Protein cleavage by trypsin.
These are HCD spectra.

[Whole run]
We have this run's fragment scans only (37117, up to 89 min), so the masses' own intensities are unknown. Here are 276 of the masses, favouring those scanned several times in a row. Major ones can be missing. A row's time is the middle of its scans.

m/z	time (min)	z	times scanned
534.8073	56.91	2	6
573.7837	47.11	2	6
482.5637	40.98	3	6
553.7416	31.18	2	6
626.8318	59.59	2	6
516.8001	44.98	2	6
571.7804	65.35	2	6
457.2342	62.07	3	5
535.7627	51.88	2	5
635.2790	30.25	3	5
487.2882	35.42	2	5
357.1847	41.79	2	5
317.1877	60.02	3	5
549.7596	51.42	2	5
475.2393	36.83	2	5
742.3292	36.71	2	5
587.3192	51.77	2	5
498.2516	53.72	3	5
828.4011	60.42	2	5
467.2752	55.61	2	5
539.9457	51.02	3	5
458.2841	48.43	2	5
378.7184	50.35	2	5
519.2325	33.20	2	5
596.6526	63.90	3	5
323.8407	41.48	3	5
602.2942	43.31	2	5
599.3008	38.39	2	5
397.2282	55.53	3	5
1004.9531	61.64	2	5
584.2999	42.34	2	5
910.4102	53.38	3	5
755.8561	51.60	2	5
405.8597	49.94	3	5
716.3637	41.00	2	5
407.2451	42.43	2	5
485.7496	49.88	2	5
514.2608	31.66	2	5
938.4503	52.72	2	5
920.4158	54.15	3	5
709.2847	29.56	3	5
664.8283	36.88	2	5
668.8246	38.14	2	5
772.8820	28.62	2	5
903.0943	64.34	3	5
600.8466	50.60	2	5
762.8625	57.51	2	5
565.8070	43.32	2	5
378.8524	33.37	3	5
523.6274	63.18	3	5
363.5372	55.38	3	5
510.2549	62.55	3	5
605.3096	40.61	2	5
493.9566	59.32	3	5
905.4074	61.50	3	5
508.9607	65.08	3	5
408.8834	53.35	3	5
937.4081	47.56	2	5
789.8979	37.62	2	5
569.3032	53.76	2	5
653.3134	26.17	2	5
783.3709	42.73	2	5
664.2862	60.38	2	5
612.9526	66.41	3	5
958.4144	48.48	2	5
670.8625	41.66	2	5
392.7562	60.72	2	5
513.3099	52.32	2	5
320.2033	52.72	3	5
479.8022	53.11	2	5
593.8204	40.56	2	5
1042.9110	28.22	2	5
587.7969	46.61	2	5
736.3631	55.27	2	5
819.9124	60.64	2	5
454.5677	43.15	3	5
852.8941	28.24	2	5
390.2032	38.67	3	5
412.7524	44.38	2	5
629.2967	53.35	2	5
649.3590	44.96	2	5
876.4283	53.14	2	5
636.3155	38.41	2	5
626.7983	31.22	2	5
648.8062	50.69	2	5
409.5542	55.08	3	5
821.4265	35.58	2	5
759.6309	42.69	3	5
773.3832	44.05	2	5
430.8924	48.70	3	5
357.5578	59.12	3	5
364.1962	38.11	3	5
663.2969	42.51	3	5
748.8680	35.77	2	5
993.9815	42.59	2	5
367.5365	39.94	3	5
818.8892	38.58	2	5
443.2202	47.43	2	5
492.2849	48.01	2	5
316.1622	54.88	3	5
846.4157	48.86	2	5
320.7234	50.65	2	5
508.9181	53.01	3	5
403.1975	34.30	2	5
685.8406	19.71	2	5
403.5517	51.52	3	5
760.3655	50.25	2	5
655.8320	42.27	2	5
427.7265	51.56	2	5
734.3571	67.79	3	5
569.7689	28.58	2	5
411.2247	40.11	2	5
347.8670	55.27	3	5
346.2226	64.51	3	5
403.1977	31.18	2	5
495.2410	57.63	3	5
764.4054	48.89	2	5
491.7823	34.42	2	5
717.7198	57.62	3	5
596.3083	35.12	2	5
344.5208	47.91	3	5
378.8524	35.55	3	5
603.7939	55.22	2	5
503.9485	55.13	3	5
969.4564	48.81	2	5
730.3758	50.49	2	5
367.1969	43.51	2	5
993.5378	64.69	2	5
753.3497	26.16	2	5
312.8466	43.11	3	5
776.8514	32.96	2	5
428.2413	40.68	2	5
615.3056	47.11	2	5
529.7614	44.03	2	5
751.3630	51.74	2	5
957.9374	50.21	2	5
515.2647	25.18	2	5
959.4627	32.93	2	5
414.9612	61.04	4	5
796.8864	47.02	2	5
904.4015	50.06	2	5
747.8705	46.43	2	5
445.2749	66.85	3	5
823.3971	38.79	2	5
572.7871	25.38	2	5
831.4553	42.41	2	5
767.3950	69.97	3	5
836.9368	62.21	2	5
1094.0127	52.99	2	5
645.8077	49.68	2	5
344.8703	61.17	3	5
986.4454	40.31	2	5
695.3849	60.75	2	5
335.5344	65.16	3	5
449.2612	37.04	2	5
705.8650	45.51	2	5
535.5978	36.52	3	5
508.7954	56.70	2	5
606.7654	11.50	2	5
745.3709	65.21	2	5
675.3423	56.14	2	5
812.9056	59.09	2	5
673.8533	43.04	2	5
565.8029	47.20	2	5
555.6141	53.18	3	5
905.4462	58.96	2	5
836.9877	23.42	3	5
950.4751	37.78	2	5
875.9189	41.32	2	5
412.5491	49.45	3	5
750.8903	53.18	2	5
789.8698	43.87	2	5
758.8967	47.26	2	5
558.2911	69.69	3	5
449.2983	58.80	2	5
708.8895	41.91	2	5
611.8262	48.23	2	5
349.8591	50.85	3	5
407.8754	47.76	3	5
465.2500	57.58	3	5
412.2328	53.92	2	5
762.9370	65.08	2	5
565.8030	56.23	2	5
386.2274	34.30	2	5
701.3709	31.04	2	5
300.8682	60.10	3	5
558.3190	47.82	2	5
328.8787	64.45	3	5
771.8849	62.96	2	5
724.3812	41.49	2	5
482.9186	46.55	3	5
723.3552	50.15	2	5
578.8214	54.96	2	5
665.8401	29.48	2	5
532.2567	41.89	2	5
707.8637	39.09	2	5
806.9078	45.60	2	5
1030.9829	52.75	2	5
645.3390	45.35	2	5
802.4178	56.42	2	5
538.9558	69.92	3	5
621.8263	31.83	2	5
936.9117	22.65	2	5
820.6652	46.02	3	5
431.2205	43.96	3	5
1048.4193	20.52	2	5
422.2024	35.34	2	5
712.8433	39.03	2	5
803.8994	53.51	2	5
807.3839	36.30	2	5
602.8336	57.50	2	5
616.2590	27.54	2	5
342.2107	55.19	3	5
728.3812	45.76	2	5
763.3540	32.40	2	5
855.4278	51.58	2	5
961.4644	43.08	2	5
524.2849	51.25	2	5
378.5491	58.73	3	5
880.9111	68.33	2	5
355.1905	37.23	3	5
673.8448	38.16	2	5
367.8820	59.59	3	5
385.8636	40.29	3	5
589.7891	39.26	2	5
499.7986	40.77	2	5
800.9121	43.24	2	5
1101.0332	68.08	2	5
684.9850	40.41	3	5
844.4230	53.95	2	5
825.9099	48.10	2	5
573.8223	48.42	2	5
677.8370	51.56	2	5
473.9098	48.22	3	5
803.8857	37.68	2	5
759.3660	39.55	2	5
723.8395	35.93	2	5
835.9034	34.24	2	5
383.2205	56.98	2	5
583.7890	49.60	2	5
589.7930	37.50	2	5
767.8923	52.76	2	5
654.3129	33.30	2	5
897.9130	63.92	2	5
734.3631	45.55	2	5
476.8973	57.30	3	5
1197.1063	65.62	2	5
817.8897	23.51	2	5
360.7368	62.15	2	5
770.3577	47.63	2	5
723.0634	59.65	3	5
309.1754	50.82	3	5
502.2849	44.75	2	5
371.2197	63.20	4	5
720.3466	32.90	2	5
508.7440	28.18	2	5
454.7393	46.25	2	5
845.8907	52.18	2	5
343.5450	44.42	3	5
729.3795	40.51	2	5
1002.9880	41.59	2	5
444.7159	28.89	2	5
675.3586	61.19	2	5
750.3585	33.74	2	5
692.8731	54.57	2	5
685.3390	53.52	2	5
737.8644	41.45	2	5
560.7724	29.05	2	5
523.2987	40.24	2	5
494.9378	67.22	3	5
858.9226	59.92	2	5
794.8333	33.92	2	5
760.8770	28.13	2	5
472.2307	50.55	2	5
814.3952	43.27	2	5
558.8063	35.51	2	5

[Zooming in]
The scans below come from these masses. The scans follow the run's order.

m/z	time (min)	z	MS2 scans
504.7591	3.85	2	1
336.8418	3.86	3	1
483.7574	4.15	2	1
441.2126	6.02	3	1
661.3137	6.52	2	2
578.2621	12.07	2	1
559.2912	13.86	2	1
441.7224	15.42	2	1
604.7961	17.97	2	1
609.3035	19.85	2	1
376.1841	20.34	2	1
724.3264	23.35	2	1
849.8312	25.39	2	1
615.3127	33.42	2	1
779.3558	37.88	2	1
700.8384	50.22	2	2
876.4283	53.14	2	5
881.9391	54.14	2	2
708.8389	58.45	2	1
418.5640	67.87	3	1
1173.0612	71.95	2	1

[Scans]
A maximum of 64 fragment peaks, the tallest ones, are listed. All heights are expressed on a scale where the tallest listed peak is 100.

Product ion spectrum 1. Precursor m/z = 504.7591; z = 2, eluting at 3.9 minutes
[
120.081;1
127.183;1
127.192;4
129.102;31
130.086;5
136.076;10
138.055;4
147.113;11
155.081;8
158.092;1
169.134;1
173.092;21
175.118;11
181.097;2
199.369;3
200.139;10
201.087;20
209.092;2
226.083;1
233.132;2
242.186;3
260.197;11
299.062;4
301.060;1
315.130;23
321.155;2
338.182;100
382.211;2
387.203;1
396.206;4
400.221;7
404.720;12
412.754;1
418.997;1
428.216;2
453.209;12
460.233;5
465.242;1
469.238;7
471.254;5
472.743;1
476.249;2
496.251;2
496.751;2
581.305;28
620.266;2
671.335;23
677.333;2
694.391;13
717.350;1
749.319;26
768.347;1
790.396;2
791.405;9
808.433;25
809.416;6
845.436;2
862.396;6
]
What each peak is:
ion	m/z
y1 +R	175.118
y2 +Y	338.182
y3 +D	453.209
y4 +K	581.305
y5 +I	694.391
y6 +N	808.433
y6(2+)	404.720
y7(2+) +E	469.238
b2 +AE	201.087
b3 +N	315.130
b4 +I	428.216
b6 +KD	671.335
y1-17	158.092
y2-17	321.155
y6-17	791.405
y6-17(2+)	396.206
y7-18(2+)	460.233
a2	173.092
a4	400.221
precursor-17(2+)	496.251
internal-IK	242.186
internal-NIKD	471.254
immonium Y	136.076
precursor-17(2+)+i	496.751
Likeliest peptide: AENIKDYR, 0.99

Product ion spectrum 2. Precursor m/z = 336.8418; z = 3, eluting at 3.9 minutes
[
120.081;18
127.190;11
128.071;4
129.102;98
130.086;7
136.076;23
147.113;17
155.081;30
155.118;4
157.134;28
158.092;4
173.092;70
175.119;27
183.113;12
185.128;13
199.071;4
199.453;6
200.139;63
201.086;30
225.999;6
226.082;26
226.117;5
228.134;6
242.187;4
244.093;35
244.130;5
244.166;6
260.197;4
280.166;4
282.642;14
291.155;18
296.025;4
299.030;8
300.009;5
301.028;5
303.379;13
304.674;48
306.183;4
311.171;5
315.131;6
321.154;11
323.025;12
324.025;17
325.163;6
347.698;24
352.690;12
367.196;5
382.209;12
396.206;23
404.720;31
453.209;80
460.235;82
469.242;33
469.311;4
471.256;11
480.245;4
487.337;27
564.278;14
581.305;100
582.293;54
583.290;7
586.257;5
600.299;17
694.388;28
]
Same neutral mass as scan 1, at another charge and at about the same time. Shared peaks include that scan's b2, b3, y1, y3, y4, y5, y6(2+) and y7(2+).
What each peak is:
ion	m/z
y1 +R	175.119
y3 +DY	453.209
y4 +K	581.305
y4(2+)	291.155
y5 +I	694.388
y5(2+)	347.698
y6(2+) +N	404.720
y7(2+) +E	469.242
b2 +AE	201.086
b3 +N	315.131
y1-17	158.092
y2-17	321.154
y4-17	564.278
y4-17(2+)	282.642
y6-17(2+)	396.206
y7-18(2+)	460.235
a2	173.092
internal-NI-28	200.139
internal-EN-18	226.082
internal-NI	228.134
internal-IK	242.187
internal-EN	244.093
internal-KD	244.130
internal-NIKD	471.256
immonium Y	136.076
Likeliest peptide: AENIKDYR, 0.99

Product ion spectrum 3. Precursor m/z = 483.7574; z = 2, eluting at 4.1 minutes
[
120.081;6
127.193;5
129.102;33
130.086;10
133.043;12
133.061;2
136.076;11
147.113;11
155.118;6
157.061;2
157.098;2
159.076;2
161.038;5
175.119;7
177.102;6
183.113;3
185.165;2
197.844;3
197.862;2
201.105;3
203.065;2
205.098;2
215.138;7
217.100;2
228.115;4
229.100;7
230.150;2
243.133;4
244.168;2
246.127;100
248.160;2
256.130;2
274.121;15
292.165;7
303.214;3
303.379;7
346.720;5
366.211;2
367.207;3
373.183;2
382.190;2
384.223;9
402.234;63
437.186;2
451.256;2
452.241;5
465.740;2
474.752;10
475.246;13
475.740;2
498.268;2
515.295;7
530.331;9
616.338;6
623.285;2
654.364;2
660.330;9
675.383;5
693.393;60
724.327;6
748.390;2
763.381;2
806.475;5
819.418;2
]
What each peak is:
ion	m/z
y1 +K	147.113
y2 +T	248.160
y4 +PG	402.234
y5 +K	530.331
y6 +Y	693.393
y7 +I	806.475
b2 +C(cam)I	274.121
b3 +Y	437.186
y1-18	129.102
y1-17	130.086
y2-18	230.150
y4-18	384.223
y6-18	675.383
a1	133.043
a2	246.127
precursor-18(2+)	474.752
precursor-17(2+)	475.246
internal-GT	159.076
internal-PGT	256.130
internal-YK	292.165
immonium Y	136.076
Likeliest peptide: C(cam)IYKPGTK, 0.99

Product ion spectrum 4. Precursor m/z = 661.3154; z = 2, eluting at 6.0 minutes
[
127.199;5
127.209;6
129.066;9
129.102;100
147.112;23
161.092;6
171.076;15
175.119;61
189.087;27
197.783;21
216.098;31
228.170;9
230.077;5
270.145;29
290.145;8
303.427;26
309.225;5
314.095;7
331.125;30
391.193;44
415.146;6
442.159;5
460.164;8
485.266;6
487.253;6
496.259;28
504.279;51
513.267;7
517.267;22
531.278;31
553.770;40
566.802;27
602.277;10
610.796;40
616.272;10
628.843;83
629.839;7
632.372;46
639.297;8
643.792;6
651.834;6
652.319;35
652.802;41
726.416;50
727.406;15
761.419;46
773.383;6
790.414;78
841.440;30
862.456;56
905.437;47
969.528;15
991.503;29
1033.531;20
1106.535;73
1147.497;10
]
What each peak is:
ion	m/z
y1 +R	175.119
y2 +D	290.145
y3 +T	391.193
y4 +L	504.279
y5 +K	632.372
y6 +E	761.419
y7 +T	862.456
y8 +E	991.503
y8(2+)	496.259
y9 +D	1106.535
y9(2+)	553.770
y10(2+) +N	610.796
b2 +TN	216.098
b3 +D	331.125
b4 +E	460.164
b10	1147.497
y4-17	487.253
y10-17(2+)	602.277
b3-17	314.095
b4-18	442.159
precursor-18(2+)	652.319
precursor-17(2+)	652.802
internal-ND	230.077
Likeliest peptide: TNDETEKLTDR, 0.99

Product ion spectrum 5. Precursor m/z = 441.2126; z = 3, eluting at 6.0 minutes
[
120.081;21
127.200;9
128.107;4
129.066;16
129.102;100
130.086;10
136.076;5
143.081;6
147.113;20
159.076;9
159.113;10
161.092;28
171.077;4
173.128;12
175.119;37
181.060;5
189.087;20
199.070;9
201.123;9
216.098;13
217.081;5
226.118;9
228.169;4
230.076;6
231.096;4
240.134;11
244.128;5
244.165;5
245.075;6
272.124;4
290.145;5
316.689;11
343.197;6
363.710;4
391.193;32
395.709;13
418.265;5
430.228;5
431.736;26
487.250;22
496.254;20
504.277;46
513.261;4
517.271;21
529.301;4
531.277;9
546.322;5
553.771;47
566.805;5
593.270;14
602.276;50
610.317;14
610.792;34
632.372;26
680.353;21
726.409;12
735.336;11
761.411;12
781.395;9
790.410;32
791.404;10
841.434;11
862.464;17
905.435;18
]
The same neutral mass as scan 4, in a different charge state and at about the same time. Recurring here: scan 4's y3, y4, y5, y6, y7, y8(2+), y9(2+) and y10(2+).
What each peak is:
ion	m/z
y1 +R	175.119
y2 +D	290.145
y3 +T	391.193
y4 +L	504.277
y5 +K	632.372
y5(2+)	316.689
y6 +E	761.411
y7 +T	862.464
y7(2+)	431.736
y8(2+) +E	496.254
y9(2+) +D	553.771
y10(2+) +N	610.792
b2 +TN	216.098
y4-17	487.250
y4-17(2+)	244.128
y10-17(2+)	602.276
b2-17	199.070
internal-TD-28	189.087
internal-TD	217.081
internal-ND	230.076
internal-ET	231.096
internal-DE	245.075
Likeliest peptide: TNDETEKLTDR, 0.99

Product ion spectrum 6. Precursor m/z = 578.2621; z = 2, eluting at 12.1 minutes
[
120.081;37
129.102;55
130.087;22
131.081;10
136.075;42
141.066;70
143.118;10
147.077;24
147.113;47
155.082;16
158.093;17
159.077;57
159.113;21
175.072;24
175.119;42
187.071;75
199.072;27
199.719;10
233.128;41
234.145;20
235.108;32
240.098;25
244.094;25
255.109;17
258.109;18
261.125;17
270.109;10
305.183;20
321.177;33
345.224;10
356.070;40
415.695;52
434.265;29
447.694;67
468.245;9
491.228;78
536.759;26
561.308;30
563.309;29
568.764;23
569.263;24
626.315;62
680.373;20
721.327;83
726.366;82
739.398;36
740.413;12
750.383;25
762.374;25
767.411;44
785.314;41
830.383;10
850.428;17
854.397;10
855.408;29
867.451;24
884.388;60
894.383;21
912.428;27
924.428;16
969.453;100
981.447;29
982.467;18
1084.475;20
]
What each peak is:
ion	m/z
y1 +K	147.113
y2 +S	234.145
y3 +S	321.177
y4 +L	434.265
y5 +E	563.309
y6 +Y	726.366
y7 +E	855.408
y8 +G	912.428
y9 +G	969.453
y10 +D	1084.475
b2 +AD	187.071
b3 +G	244.094
y1-18	129.102
y1-17	130.087
a2	159.077
precursor-18(2+)	569.263
immonium Y	136.075
Likeliest peptide: ADGGEYELSSK, 0.99

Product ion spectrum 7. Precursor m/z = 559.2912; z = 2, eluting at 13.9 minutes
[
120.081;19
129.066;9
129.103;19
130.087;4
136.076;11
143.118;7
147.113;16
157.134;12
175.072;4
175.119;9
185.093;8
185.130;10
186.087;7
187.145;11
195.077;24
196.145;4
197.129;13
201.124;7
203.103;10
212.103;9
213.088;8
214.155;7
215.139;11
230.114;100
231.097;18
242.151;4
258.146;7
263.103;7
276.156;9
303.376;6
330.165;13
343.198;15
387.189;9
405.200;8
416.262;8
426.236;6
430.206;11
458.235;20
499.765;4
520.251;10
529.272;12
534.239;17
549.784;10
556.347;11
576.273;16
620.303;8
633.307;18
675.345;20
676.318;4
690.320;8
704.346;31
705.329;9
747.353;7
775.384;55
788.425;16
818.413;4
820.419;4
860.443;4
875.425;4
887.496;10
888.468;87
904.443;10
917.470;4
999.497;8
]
What each peak is:
ion	m/z
y1 +K	147.113
y2 +E	276.156
y3 +E	405.200
y4 +E	534.239
y5 +V	633.307
y6 +A	704.346
y7 +A	775.384
y8 +L	888.468
b2 +TQ	230.114
b3 +L	343.198
y1-18	129.103
y1-17	130.087
y2-18	258.146
y3-18	387.189
y9-17	999.497
y9-18(2+)	499.765
b2-18	212.103
b2-17	213.088
internal-LA-28	157.134
internal-LA	185.130
internal-QL-28	214.155
internal-QL	242.151
Likeliest peptide: TQLAAVEEEK, 0.99

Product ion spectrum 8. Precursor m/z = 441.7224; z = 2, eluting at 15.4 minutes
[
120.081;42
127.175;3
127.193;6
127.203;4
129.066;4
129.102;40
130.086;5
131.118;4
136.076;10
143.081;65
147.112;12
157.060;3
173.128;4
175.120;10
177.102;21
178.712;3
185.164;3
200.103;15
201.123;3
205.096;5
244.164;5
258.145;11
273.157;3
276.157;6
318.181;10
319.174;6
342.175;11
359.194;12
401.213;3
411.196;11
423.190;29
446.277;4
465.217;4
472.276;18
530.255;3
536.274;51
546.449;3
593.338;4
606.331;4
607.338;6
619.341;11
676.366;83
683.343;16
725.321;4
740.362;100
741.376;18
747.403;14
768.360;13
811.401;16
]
What each peak is:
ion	m/z
y1 +K	147.112
y2 +E	276.157
y3 +M(ox)	423.190
y4 +L	536.274
y5 +F	683.343
y5(2+)	342.175
y6 +G	740.362
y7 +A	811.401
b2 +AA	143.081
b3 +G	200.103
y1-18	129.102
y1-17	130.086
y2-18	258.145
y3-64	359.194
y4-64	472.276
y5-64	619.341
y6-64	676.366
y7-64	747.403
internal-AG	129.066
internal-GF-28	177.102
internal-GF	205.096
internal-GFL	318.181
internal-GFLM(ox)	465.217
immonium F	120.081
Likeliest peptide: AAGFLM(ox)EK, 0.99

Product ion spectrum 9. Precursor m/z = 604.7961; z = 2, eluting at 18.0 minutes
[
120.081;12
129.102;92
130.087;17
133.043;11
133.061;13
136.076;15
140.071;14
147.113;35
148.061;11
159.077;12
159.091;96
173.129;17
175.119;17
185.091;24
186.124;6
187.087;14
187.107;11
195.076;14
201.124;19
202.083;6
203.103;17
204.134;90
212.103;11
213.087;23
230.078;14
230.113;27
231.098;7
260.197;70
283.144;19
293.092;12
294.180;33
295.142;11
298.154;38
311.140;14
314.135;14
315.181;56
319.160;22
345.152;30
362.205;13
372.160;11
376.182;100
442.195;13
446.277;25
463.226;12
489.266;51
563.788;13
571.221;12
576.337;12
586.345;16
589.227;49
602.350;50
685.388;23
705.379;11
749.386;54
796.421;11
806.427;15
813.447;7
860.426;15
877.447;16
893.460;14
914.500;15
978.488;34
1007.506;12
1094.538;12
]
What each peak is:
ion	m/z
y1 +K	147.113
y2 +G	204.134
y3 +D	319.160
y4 +G	376.182
y5 +L	489.266
y6 +L	602.350
y7 +M(ox)	749.386
y8 +Q	877.447
y9 +T	978.488
b2 +ET	231.098
y1-18	129.102
y1-17	130.087
y2-18	186.124
y2-17	187.107
y7-64	685.388
y8-64	813.447
y9-64	914.500
b2-18	213.087
b3-18	314.135
b4-18	442.195
b5-18	589.227
a2	203.103
internal-GDG	230.078
Likeliest peptide: ETTQM(ox)LLGDGK, 0.99

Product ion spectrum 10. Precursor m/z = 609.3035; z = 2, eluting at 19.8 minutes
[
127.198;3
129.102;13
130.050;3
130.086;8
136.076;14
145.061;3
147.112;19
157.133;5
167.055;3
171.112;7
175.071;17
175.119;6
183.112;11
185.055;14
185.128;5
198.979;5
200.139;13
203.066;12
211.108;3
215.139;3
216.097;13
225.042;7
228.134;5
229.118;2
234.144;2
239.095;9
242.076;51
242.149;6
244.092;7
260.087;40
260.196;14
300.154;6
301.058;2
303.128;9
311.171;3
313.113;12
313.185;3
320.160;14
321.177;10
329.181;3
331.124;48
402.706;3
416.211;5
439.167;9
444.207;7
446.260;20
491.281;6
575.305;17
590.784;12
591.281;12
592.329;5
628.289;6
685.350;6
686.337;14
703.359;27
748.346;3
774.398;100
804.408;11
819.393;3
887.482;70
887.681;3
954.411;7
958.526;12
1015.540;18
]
What each peak is: no ion series assigned
Likeliest peptide: no confident match

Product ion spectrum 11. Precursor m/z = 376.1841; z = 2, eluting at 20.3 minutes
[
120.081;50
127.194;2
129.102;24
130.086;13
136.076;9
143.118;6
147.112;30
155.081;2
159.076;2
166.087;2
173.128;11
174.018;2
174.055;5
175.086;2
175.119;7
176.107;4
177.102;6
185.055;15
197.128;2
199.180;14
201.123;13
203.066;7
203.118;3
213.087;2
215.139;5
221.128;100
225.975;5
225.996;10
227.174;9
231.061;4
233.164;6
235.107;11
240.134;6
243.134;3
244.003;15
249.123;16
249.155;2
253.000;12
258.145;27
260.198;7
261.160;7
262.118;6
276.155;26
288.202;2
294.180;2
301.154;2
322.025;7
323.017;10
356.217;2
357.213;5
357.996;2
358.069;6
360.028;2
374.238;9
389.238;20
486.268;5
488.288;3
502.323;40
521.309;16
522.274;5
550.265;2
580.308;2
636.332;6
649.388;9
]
What each peak is:
ion	m/z
y1 +K	147.112
y3 +GG	261.160
y4 +I	374.238
y5 +F	521.309
y6 +D	636.332
b2 +DD	231.061
y1-18	129.102
y1-17	130.086
y4-17	357.213
a2	203.066
immonium F	120.081
Likeliest peptide: DDFIGGK, 0.85

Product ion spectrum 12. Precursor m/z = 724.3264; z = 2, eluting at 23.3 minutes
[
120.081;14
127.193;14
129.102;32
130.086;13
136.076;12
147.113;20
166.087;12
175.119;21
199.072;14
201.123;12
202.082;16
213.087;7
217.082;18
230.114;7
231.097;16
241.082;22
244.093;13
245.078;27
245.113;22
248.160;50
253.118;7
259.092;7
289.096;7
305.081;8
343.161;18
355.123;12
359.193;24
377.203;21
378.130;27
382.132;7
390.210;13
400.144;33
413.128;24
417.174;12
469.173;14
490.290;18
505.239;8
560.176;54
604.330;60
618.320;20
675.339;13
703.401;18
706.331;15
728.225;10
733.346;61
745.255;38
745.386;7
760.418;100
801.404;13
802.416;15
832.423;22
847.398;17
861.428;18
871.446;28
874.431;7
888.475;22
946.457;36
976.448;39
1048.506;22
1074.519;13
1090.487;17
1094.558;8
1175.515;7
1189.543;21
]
What each peak is:
ion	m/z
y1 +K	147.113
y2 +T	248.160
y3 +E	377.203
y4 +L	490.290
y5 +N	604.330
y6 +V	703.401
y7 +G	760.418
y8 +Q	888.475
y9 +C(cam)	1048.506
b2 +(pyro)-QS	199.072
b4 +SN	400.144
b5 +C(cam)	560.176
b7 +QG	745.255
y1-18	129.102
y1-17	130.086
y3-18	359.193
y8-17	871.446
b4-18	382.132
b7-17	728.225
internal-SN	202.082
internal-ET-18	213.087
internal-ET	231.097
internal-C(cam)Q	289.096
Likeliest peptide: (pyro)-QSSNC(cam)QGVNLETK, 0.99

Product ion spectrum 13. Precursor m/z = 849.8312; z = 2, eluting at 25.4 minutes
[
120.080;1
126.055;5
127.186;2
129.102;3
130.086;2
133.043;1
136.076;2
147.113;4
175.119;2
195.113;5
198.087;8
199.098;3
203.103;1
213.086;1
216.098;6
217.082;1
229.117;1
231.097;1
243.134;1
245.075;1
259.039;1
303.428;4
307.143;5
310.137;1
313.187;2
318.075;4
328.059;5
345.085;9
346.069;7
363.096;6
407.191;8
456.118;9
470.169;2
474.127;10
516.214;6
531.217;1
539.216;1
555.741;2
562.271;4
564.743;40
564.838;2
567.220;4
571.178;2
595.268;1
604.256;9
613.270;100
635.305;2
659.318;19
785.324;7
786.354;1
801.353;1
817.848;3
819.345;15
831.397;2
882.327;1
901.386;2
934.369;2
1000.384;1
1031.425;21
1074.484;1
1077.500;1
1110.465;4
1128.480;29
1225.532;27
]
What each peak is:
ion	m/z
y1 +K	147.113
y2 +C(cam)	307.143
y5 +PGT	562.271
y6 +P	659.318
y7 +C(cam)	819.345
y8 +D	934.369
y9 +P	1031.425
y9(2+)	516.214
y10 +P	1128.480
y10(2+)	564.743
y11 +P	1225.532
y11(2+)	613.270
b2 +C(pyrocam)D	259.039
b3 +S	346.069
b4 +Q	474.127
b5 +P	571.178
y1-18	129.102
y1-17	130.086
y10-18	1110.465
y10-18(2+)	555.741
b3-18	328.059
b4-18	456.118
a3	318.075
internal-PP	195.113
internal-SQ-18	198.087
internal-PD	213.086
internal-SQ	216.098
internal-PPD	310.137
internal-PPPD	407.191
internal-PPDC(cam)	470.169
internal-PPPDC(cam)	567.220
immonium C(cam)	133.043
Likeliest peptide: C(pyrocam)DSQPPPDC(cam)PPGTC(cam)K, 0.75

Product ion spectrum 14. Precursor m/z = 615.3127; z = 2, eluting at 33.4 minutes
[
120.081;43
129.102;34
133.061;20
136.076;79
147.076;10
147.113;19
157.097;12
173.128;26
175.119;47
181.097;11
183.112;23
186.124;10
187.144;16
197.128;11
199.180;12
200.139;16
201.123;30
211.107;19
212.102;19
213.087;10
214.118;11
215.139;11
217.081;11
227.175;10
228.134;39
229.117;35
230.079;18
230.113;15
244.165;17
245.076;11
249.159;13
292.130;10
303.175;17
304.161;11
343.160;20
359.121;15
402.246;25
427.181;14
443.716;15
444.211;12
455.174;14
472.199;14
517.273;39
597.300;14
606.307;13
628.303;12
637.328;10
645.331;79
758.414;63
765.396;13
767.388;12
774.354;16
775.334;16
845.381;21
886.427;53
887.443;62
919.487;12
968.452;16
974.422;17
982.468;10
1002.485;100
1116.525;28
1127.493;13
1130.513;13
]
What each peak is:
ion	m/z
y1 +R	175.119
y2 +Q	303.175
y3 +V	402.246
y4 +D	517.273
y5 +Q	645.331
y6 +L	758.414
y8 +DE	1002.485
y9 +N	1116.525
b2 +LN	228.134
b3 +D	343.160
b4 +E	472.199
y5-17	628.303
b2-17	211.107
b4-17	455.174
a2	200.139
a4	444.211
precursor-18(2+)	606.307
internal-DE-28	217.081
internal-ND	230.079
internal-DE	245.076
internal-NDE	359.121
Likeliest peptide: LNDELQDVQR, 0.99

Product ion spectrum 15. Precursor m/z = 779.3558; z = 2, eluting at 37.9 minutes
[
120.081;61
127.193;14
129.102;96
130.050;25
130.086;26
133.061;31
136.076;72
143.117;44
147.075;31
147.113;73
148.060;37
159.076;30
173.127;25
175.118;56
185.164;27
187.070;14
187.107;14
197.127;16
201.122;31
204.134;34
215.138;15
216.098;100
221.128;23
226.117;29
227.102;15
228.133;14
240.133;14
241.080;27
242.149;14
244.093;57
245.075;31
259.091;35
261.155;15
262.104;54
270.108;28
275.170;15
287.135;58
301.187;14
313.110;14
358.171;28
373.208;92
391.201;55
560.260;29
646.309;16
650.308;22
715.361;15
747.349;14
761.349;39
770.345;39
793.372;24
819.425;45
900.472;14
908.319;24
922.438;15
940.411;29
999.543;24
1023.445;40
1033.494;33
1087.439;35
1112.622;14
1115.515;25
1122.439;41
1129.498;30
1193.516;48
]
What each peak is:
ion	m/z
y1 +K	147.113
y2 +G	204.134
y3 +A	275.170
y8	793.372
y9 +M(ox)	940.411
y10 +M(ox)	1087.439
b2 +TN	216.098
b3 +A	287.135
b4 +A	358.171
y1-18	129.102
y1-17	130.086
y2-17	187.107
b3-17	270.108
precursor-64(2+)	747.349
precursor-18(2+)	770.345
Likeliest peptide: TNAALM(ox)M(ox)SGSWTAGK, 0.99

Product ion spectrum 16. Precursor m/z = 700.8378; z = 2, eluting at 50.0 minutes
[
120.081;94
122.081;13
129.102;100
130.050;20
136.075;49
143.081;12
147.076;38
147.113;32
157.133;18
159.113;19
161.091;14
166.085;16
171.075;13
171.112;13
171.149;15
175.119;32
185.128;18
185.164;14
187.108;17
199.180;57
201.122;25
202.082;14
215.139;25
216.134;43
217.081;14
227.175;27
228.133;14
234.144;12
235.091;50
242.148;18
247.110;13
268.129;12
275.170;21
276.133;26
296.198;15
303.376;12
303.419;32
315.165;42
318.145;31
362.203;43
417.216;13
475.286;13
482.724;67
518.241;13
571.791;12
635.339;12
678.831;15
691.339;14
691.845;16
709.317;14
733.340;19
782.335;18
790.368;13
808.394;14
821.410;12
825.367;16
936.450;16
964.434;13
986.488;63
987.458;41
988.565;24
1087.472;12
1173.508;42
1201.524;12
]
What each peak is:
ion	m/z
y1 +K	147.113
y2 +S	234.144
y6	709.317
y10	1173.508
b2 +II	227.175
y1-18	129.102
y2-18	216.134
b3-18	296.198
a2	199.180
precursor-18(2+)	691.339
immonium Y	136.075
precursor-18(2+)+i	691.845
Likeliest peptide: IISVYDSC(cam)DLSK isolated at M+1, 0.50

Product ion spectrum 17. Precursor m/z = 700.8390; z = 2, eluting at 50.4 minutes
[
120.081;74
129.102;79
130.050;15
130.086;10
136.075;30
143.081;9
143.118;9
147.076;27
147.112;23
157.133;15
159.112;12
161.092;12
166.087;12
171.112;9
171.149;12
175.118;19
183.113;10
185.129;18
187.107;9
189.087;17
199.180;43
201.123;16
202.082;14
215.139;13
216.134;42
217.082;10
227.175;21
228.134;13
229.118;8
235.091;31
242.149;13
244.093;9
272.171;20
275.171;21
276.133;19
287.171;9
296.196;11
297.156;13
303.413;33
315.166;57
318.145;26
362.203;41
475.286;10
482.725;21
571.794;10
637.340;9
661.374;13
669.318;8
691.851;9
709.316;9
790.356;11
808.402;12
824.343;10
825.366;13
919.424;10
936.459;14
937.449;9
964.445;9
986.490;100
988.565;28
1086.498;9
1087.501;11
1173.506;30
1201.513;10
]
What each peak is:
ion	m/z
y1 +K	147.112
y6	709.316
y7 +D	824.343
y10 +SVY	1173.506
b2 +II	227.175
y1-18	129.102
y1-17	130.086
y2-18	216.134
b3-18	296.196
a2	199.180
immonium Y	136.075
Likeliest peptide: IISVYDSC(cam)DLSK isolated at M+1, 0.80

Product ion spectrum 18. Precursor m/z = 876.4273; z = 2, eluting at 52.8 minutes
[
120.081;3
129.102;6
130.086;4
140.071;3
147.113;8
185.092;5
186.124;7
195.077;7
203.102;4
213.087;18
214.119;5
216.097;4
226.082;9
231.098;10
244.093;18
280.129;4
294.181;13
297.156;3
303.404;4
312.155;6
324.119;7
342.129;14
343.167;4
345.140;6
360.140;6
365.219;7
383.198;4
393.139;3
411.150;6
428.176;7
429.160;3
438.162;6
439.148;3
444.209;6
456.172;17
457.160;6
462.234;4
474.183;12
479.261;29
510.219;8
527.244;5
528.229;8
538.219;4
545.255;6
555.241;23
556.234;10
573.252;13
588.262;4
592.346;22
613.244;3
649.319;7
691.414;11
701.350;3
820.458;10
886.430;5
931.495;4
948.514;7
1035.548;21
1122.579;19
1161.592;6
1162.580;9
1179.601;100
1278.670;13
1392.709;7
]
What each peak is:
ion	m/z
y1 +K	147.113
y2 +F	294.181
y3 +A	365.219
y4 +N	479.261
y5 +I	592.346
y6 +V	691.414
y7 +E	820.458
y8 +Q	948.514
y9 +S	1035.548
y10 +S	1122.579
y11 +G	1179.601
y12 +V	1278.670
y13 +N	1392.709
b2 +ET	231.098
b3 +E	360.140
b4 +N	474.183
b5 +V	573.252
y1-18	129.102
y1-17	130.086
y4-17	462.234
y8-17	931.495
y11-18	1161.592
y11-17	1162.580
b2-18	213.087
b3-18	342.129
b4-18	456.172
b4-17	457.160
b5-18	555.241
b6-17	613.244
a2	203.102
a5	545.255
internal-NV-28	186.124
internal-NV	214.119
internal-SQ	216.097
internal-EN-18	226.082
internal-EN	244.093
internal-TEN	345.140
internal-TENV	444.209
immonium F	120.081
Likeliest peptide: ETENVGSSQEVINAFK, 0.99

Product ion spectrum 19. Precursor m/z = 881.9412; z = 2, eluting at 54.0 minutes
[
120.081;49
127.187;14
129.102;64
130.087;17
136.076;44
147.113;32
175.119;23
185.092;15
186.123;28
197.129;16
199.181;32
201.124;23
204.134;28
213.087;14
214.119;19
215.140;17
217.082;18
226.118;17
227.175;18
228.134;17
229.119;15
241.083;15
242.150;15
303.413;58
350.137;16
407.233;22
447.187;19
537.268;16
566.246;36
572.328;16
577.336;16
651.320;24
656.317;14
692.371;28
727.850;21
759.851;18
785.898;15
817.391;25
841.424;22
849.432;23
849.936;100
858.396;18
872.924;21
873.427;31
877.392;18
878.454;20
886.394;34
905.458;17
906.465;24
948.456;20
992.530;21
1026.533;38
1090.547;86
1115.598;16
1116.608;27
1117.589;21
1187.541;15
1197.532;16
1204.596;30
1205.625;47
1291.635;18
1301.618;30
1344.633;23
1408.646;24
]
What each peak is:
ion	m/z
y1 +K	147.113
y3 +M(ox)L	407.233
y5 +AV	577.336
y6 +D	692.371
y10	1090.547
y11 +N	1204.596
y13 +GM(ox)	1408.646
b2 +LL	227.175
y1-18	129.102
y1-17	130.087
y10-17(2+)	537.268
y14-18(2+)	759.851
a2	199.181
precursor-64(2+)	849.936
precursor-17(2+)	873.427
Likeliest peptide: LLQGM(ox)NPDSVDAVM(ox)LK, 0.99

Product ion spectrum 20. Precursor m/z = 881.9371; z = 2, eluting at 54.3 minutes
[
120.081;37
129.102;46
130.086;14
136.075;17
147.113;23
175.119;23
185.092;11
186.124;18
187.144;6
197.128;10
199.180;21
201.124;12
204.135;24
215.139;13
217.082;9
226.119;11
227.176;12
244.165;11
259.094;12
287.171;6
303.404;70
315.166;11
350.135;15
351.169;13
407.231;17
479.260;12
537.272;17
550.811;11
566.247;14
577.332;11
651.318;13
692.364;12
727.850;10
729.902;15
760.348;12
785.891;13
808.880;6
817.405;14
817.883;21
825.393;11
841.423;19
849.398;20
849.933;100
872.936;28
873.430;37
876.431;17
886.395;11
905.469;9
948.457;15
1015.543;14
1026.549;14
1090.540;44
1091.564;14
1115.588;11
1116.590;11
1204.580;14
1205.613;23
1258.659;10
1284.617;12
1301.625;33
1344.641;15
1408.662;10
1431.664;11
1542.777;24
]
Same precursor as scan 19 and at about the same time. Shared peaks include scan 19's b2, y1, y3, y5, y6, y10, y11 and y13.
What each peak is:
ion	m/z
y1 +K	147.113
y3 +M(ox)L	407.231
y5 +AV	577.332
y6 +D	692.364
y10	1090.540
y11 +N	1204.580
y13 +GM(ox)	1408.662
y15(2+) +LQ	825.393
b2 +LL	227.176
y1-18	129.102
y1-17	130.086
y10-64	1026.549
y13-64	1344.641
y14-17(2+)	760.348
a2	199.180
precursor-64(2+)	849.933
precursor-18(2+)	872.936
precursor-17(2+)	873.430
Likeliest peptide: LLQGM(ox)NPDSVDAVM(ox)LK, 0.99

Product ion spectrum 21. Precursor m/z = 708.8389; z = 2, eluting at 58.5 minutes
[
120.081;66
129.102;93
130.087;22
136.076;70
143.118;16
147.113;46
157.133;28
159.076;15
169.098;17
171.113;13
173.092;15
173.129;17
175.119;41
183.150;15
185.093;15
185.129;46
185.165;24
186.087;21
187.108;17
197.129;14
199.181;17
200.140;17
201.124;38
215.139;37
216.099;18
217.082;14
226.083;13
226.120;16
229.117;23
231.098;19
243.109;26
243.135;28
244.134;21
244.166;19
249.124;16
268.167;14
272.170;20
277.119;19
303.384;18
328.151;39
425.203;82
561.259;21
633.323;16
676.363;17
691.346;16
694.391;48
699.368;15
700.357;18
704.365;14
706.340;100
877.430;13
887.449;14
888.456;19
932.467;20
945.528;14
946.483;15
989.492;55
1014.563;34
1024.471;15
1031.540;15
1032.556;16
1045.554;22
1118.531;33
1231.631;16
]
What each peak is: no ion series assigned
Likeliest peptide: unknown

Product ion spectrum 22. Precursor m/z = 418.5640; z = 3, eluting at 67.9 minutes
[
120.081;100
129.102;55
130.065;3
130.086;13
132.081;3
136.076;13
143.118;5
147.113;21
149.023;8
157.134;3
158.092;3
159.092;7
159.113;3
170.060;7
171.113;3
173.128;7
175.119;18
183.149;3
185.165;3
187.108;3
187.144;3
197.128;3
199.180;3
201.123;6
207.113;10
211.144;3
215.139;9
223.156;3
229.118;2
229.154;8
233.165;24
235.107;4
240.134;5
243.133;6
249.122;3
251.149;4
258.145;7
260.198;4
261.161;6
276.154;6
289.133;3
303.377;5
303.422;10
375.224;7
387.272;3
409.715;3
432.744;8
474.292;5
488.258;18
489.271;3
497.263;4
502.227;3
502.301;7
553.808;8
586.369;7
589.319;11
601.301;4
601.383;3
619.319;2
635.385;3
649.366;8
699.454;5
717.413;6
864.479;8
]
What each peak is:
ion	m/z
y1 +K	147.113
y2 +E	276.154
y3 +V	375.224
y4 +V	474.292
y5 +D	589.319
y6 +K	717.413
y7 +F	864.479
y7(2+)	432.744
y8(2+) +E	497.263
y9(2+) +L	553.808
b2 +FL	261.161
y1-18	129.102
y1-17	130.086
y2-18	258.145
y8-18(2+)	488.258
a2	233.165
internal-VE-28	201.123
internal-LE-28	215.139
internal-VE	229.118
internal-LE	243.133
immonium F	120.081
Likeliest peptide: FLEFKDVVEK, 0.99

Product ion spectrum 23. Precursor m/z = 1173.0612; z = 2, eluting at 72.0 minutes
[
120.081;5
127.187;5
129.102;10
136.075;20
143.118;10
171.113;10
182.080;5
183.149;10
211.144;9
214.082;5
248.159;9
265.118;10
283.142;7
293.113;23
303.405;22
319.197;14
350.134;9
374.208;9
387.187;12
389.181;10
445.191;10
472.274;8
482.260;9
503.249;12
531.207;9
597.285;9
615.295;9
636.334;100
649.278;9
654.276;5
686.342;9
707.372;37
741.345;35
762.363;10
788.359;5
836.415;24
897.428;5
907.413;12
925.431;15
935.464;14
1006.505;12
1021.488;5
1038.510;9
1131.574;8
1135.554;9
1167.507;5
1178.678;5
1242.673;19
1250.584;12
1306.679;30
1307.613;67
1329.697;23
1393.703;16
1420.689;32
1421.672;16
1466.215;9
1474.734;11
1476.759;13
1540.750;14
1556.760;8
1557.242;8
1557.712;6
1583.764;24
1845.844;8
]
What each peak is:
ion	m/z
y2 +TK	248.159
y3 +A	319.197
y4 +Y	482.260
y6 +PG	636.334
y7 +A	707.372
y8 +E	836.415
y10 +AV	1006.505
y11 +E	1135.554
y12 +D	1250.584
y13 +G	1307.613
y14 +I	1420.689
y15 +Y	1583.764
y17 +DF	1845.844
b2 +GI	171.113
b4 +TD	387.187
b6 +LD	615.295
b7 +F	762.363
b8 +Y	925.431
b9 +I	1038.510
y1-18	129.102
b6-18	597.285
b8-18	907.413
a2	143.118
a8	897.428
internal-APGY	389.181
internal-TDLD	445.191
immonium F	120.081
immonium Y	136.075
Likeliest peptide: GITDLDFYIGDEAVEAPGYATK, 0.99

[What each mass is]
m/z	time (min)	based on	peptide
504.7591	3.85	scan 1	AENIKDYR
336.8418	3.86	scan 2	AENIKDYR
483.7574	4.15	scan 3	C(cam)IYKPGTK
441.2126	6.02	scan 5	TNDETEKLTDR
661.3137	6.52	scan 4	TNDETEKLTDR
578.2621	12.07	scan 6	ADGGEYELSSK
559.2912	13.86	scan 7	TQLAAVEEEK
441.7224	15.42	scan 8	AAGFLM(ox)EK
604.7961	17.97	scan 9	ETTQM(ox)LLGDGK
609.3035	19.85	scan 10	not assigned
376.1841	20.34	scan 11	DDFIGGK
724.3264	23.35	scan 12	(pyro)-QSSNC(cam)QGVNLETK
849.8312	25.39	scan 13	C(pyrocam)DSQPPPDC(cam)PPGTC(cam)K (uncertain)
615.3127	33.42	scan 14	LNDELQDVQR
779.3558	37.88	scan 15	TNAALM(ox)M(ox)SGSWTAGK
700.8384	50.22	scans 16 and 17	IISVYDSC(cam)DLSK isolated at M+1 (uncertain)
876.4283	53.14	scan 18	ETENVGSSQEVINAFK
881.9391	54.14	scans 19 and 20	LLQGM(ox)NPDSVDAVM(ox)LK
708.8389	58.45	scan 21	not assigned
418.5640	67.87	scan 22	FLEFKDVVEK
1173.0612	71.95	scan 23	GITDLDFYIGDEAVEAPGYATK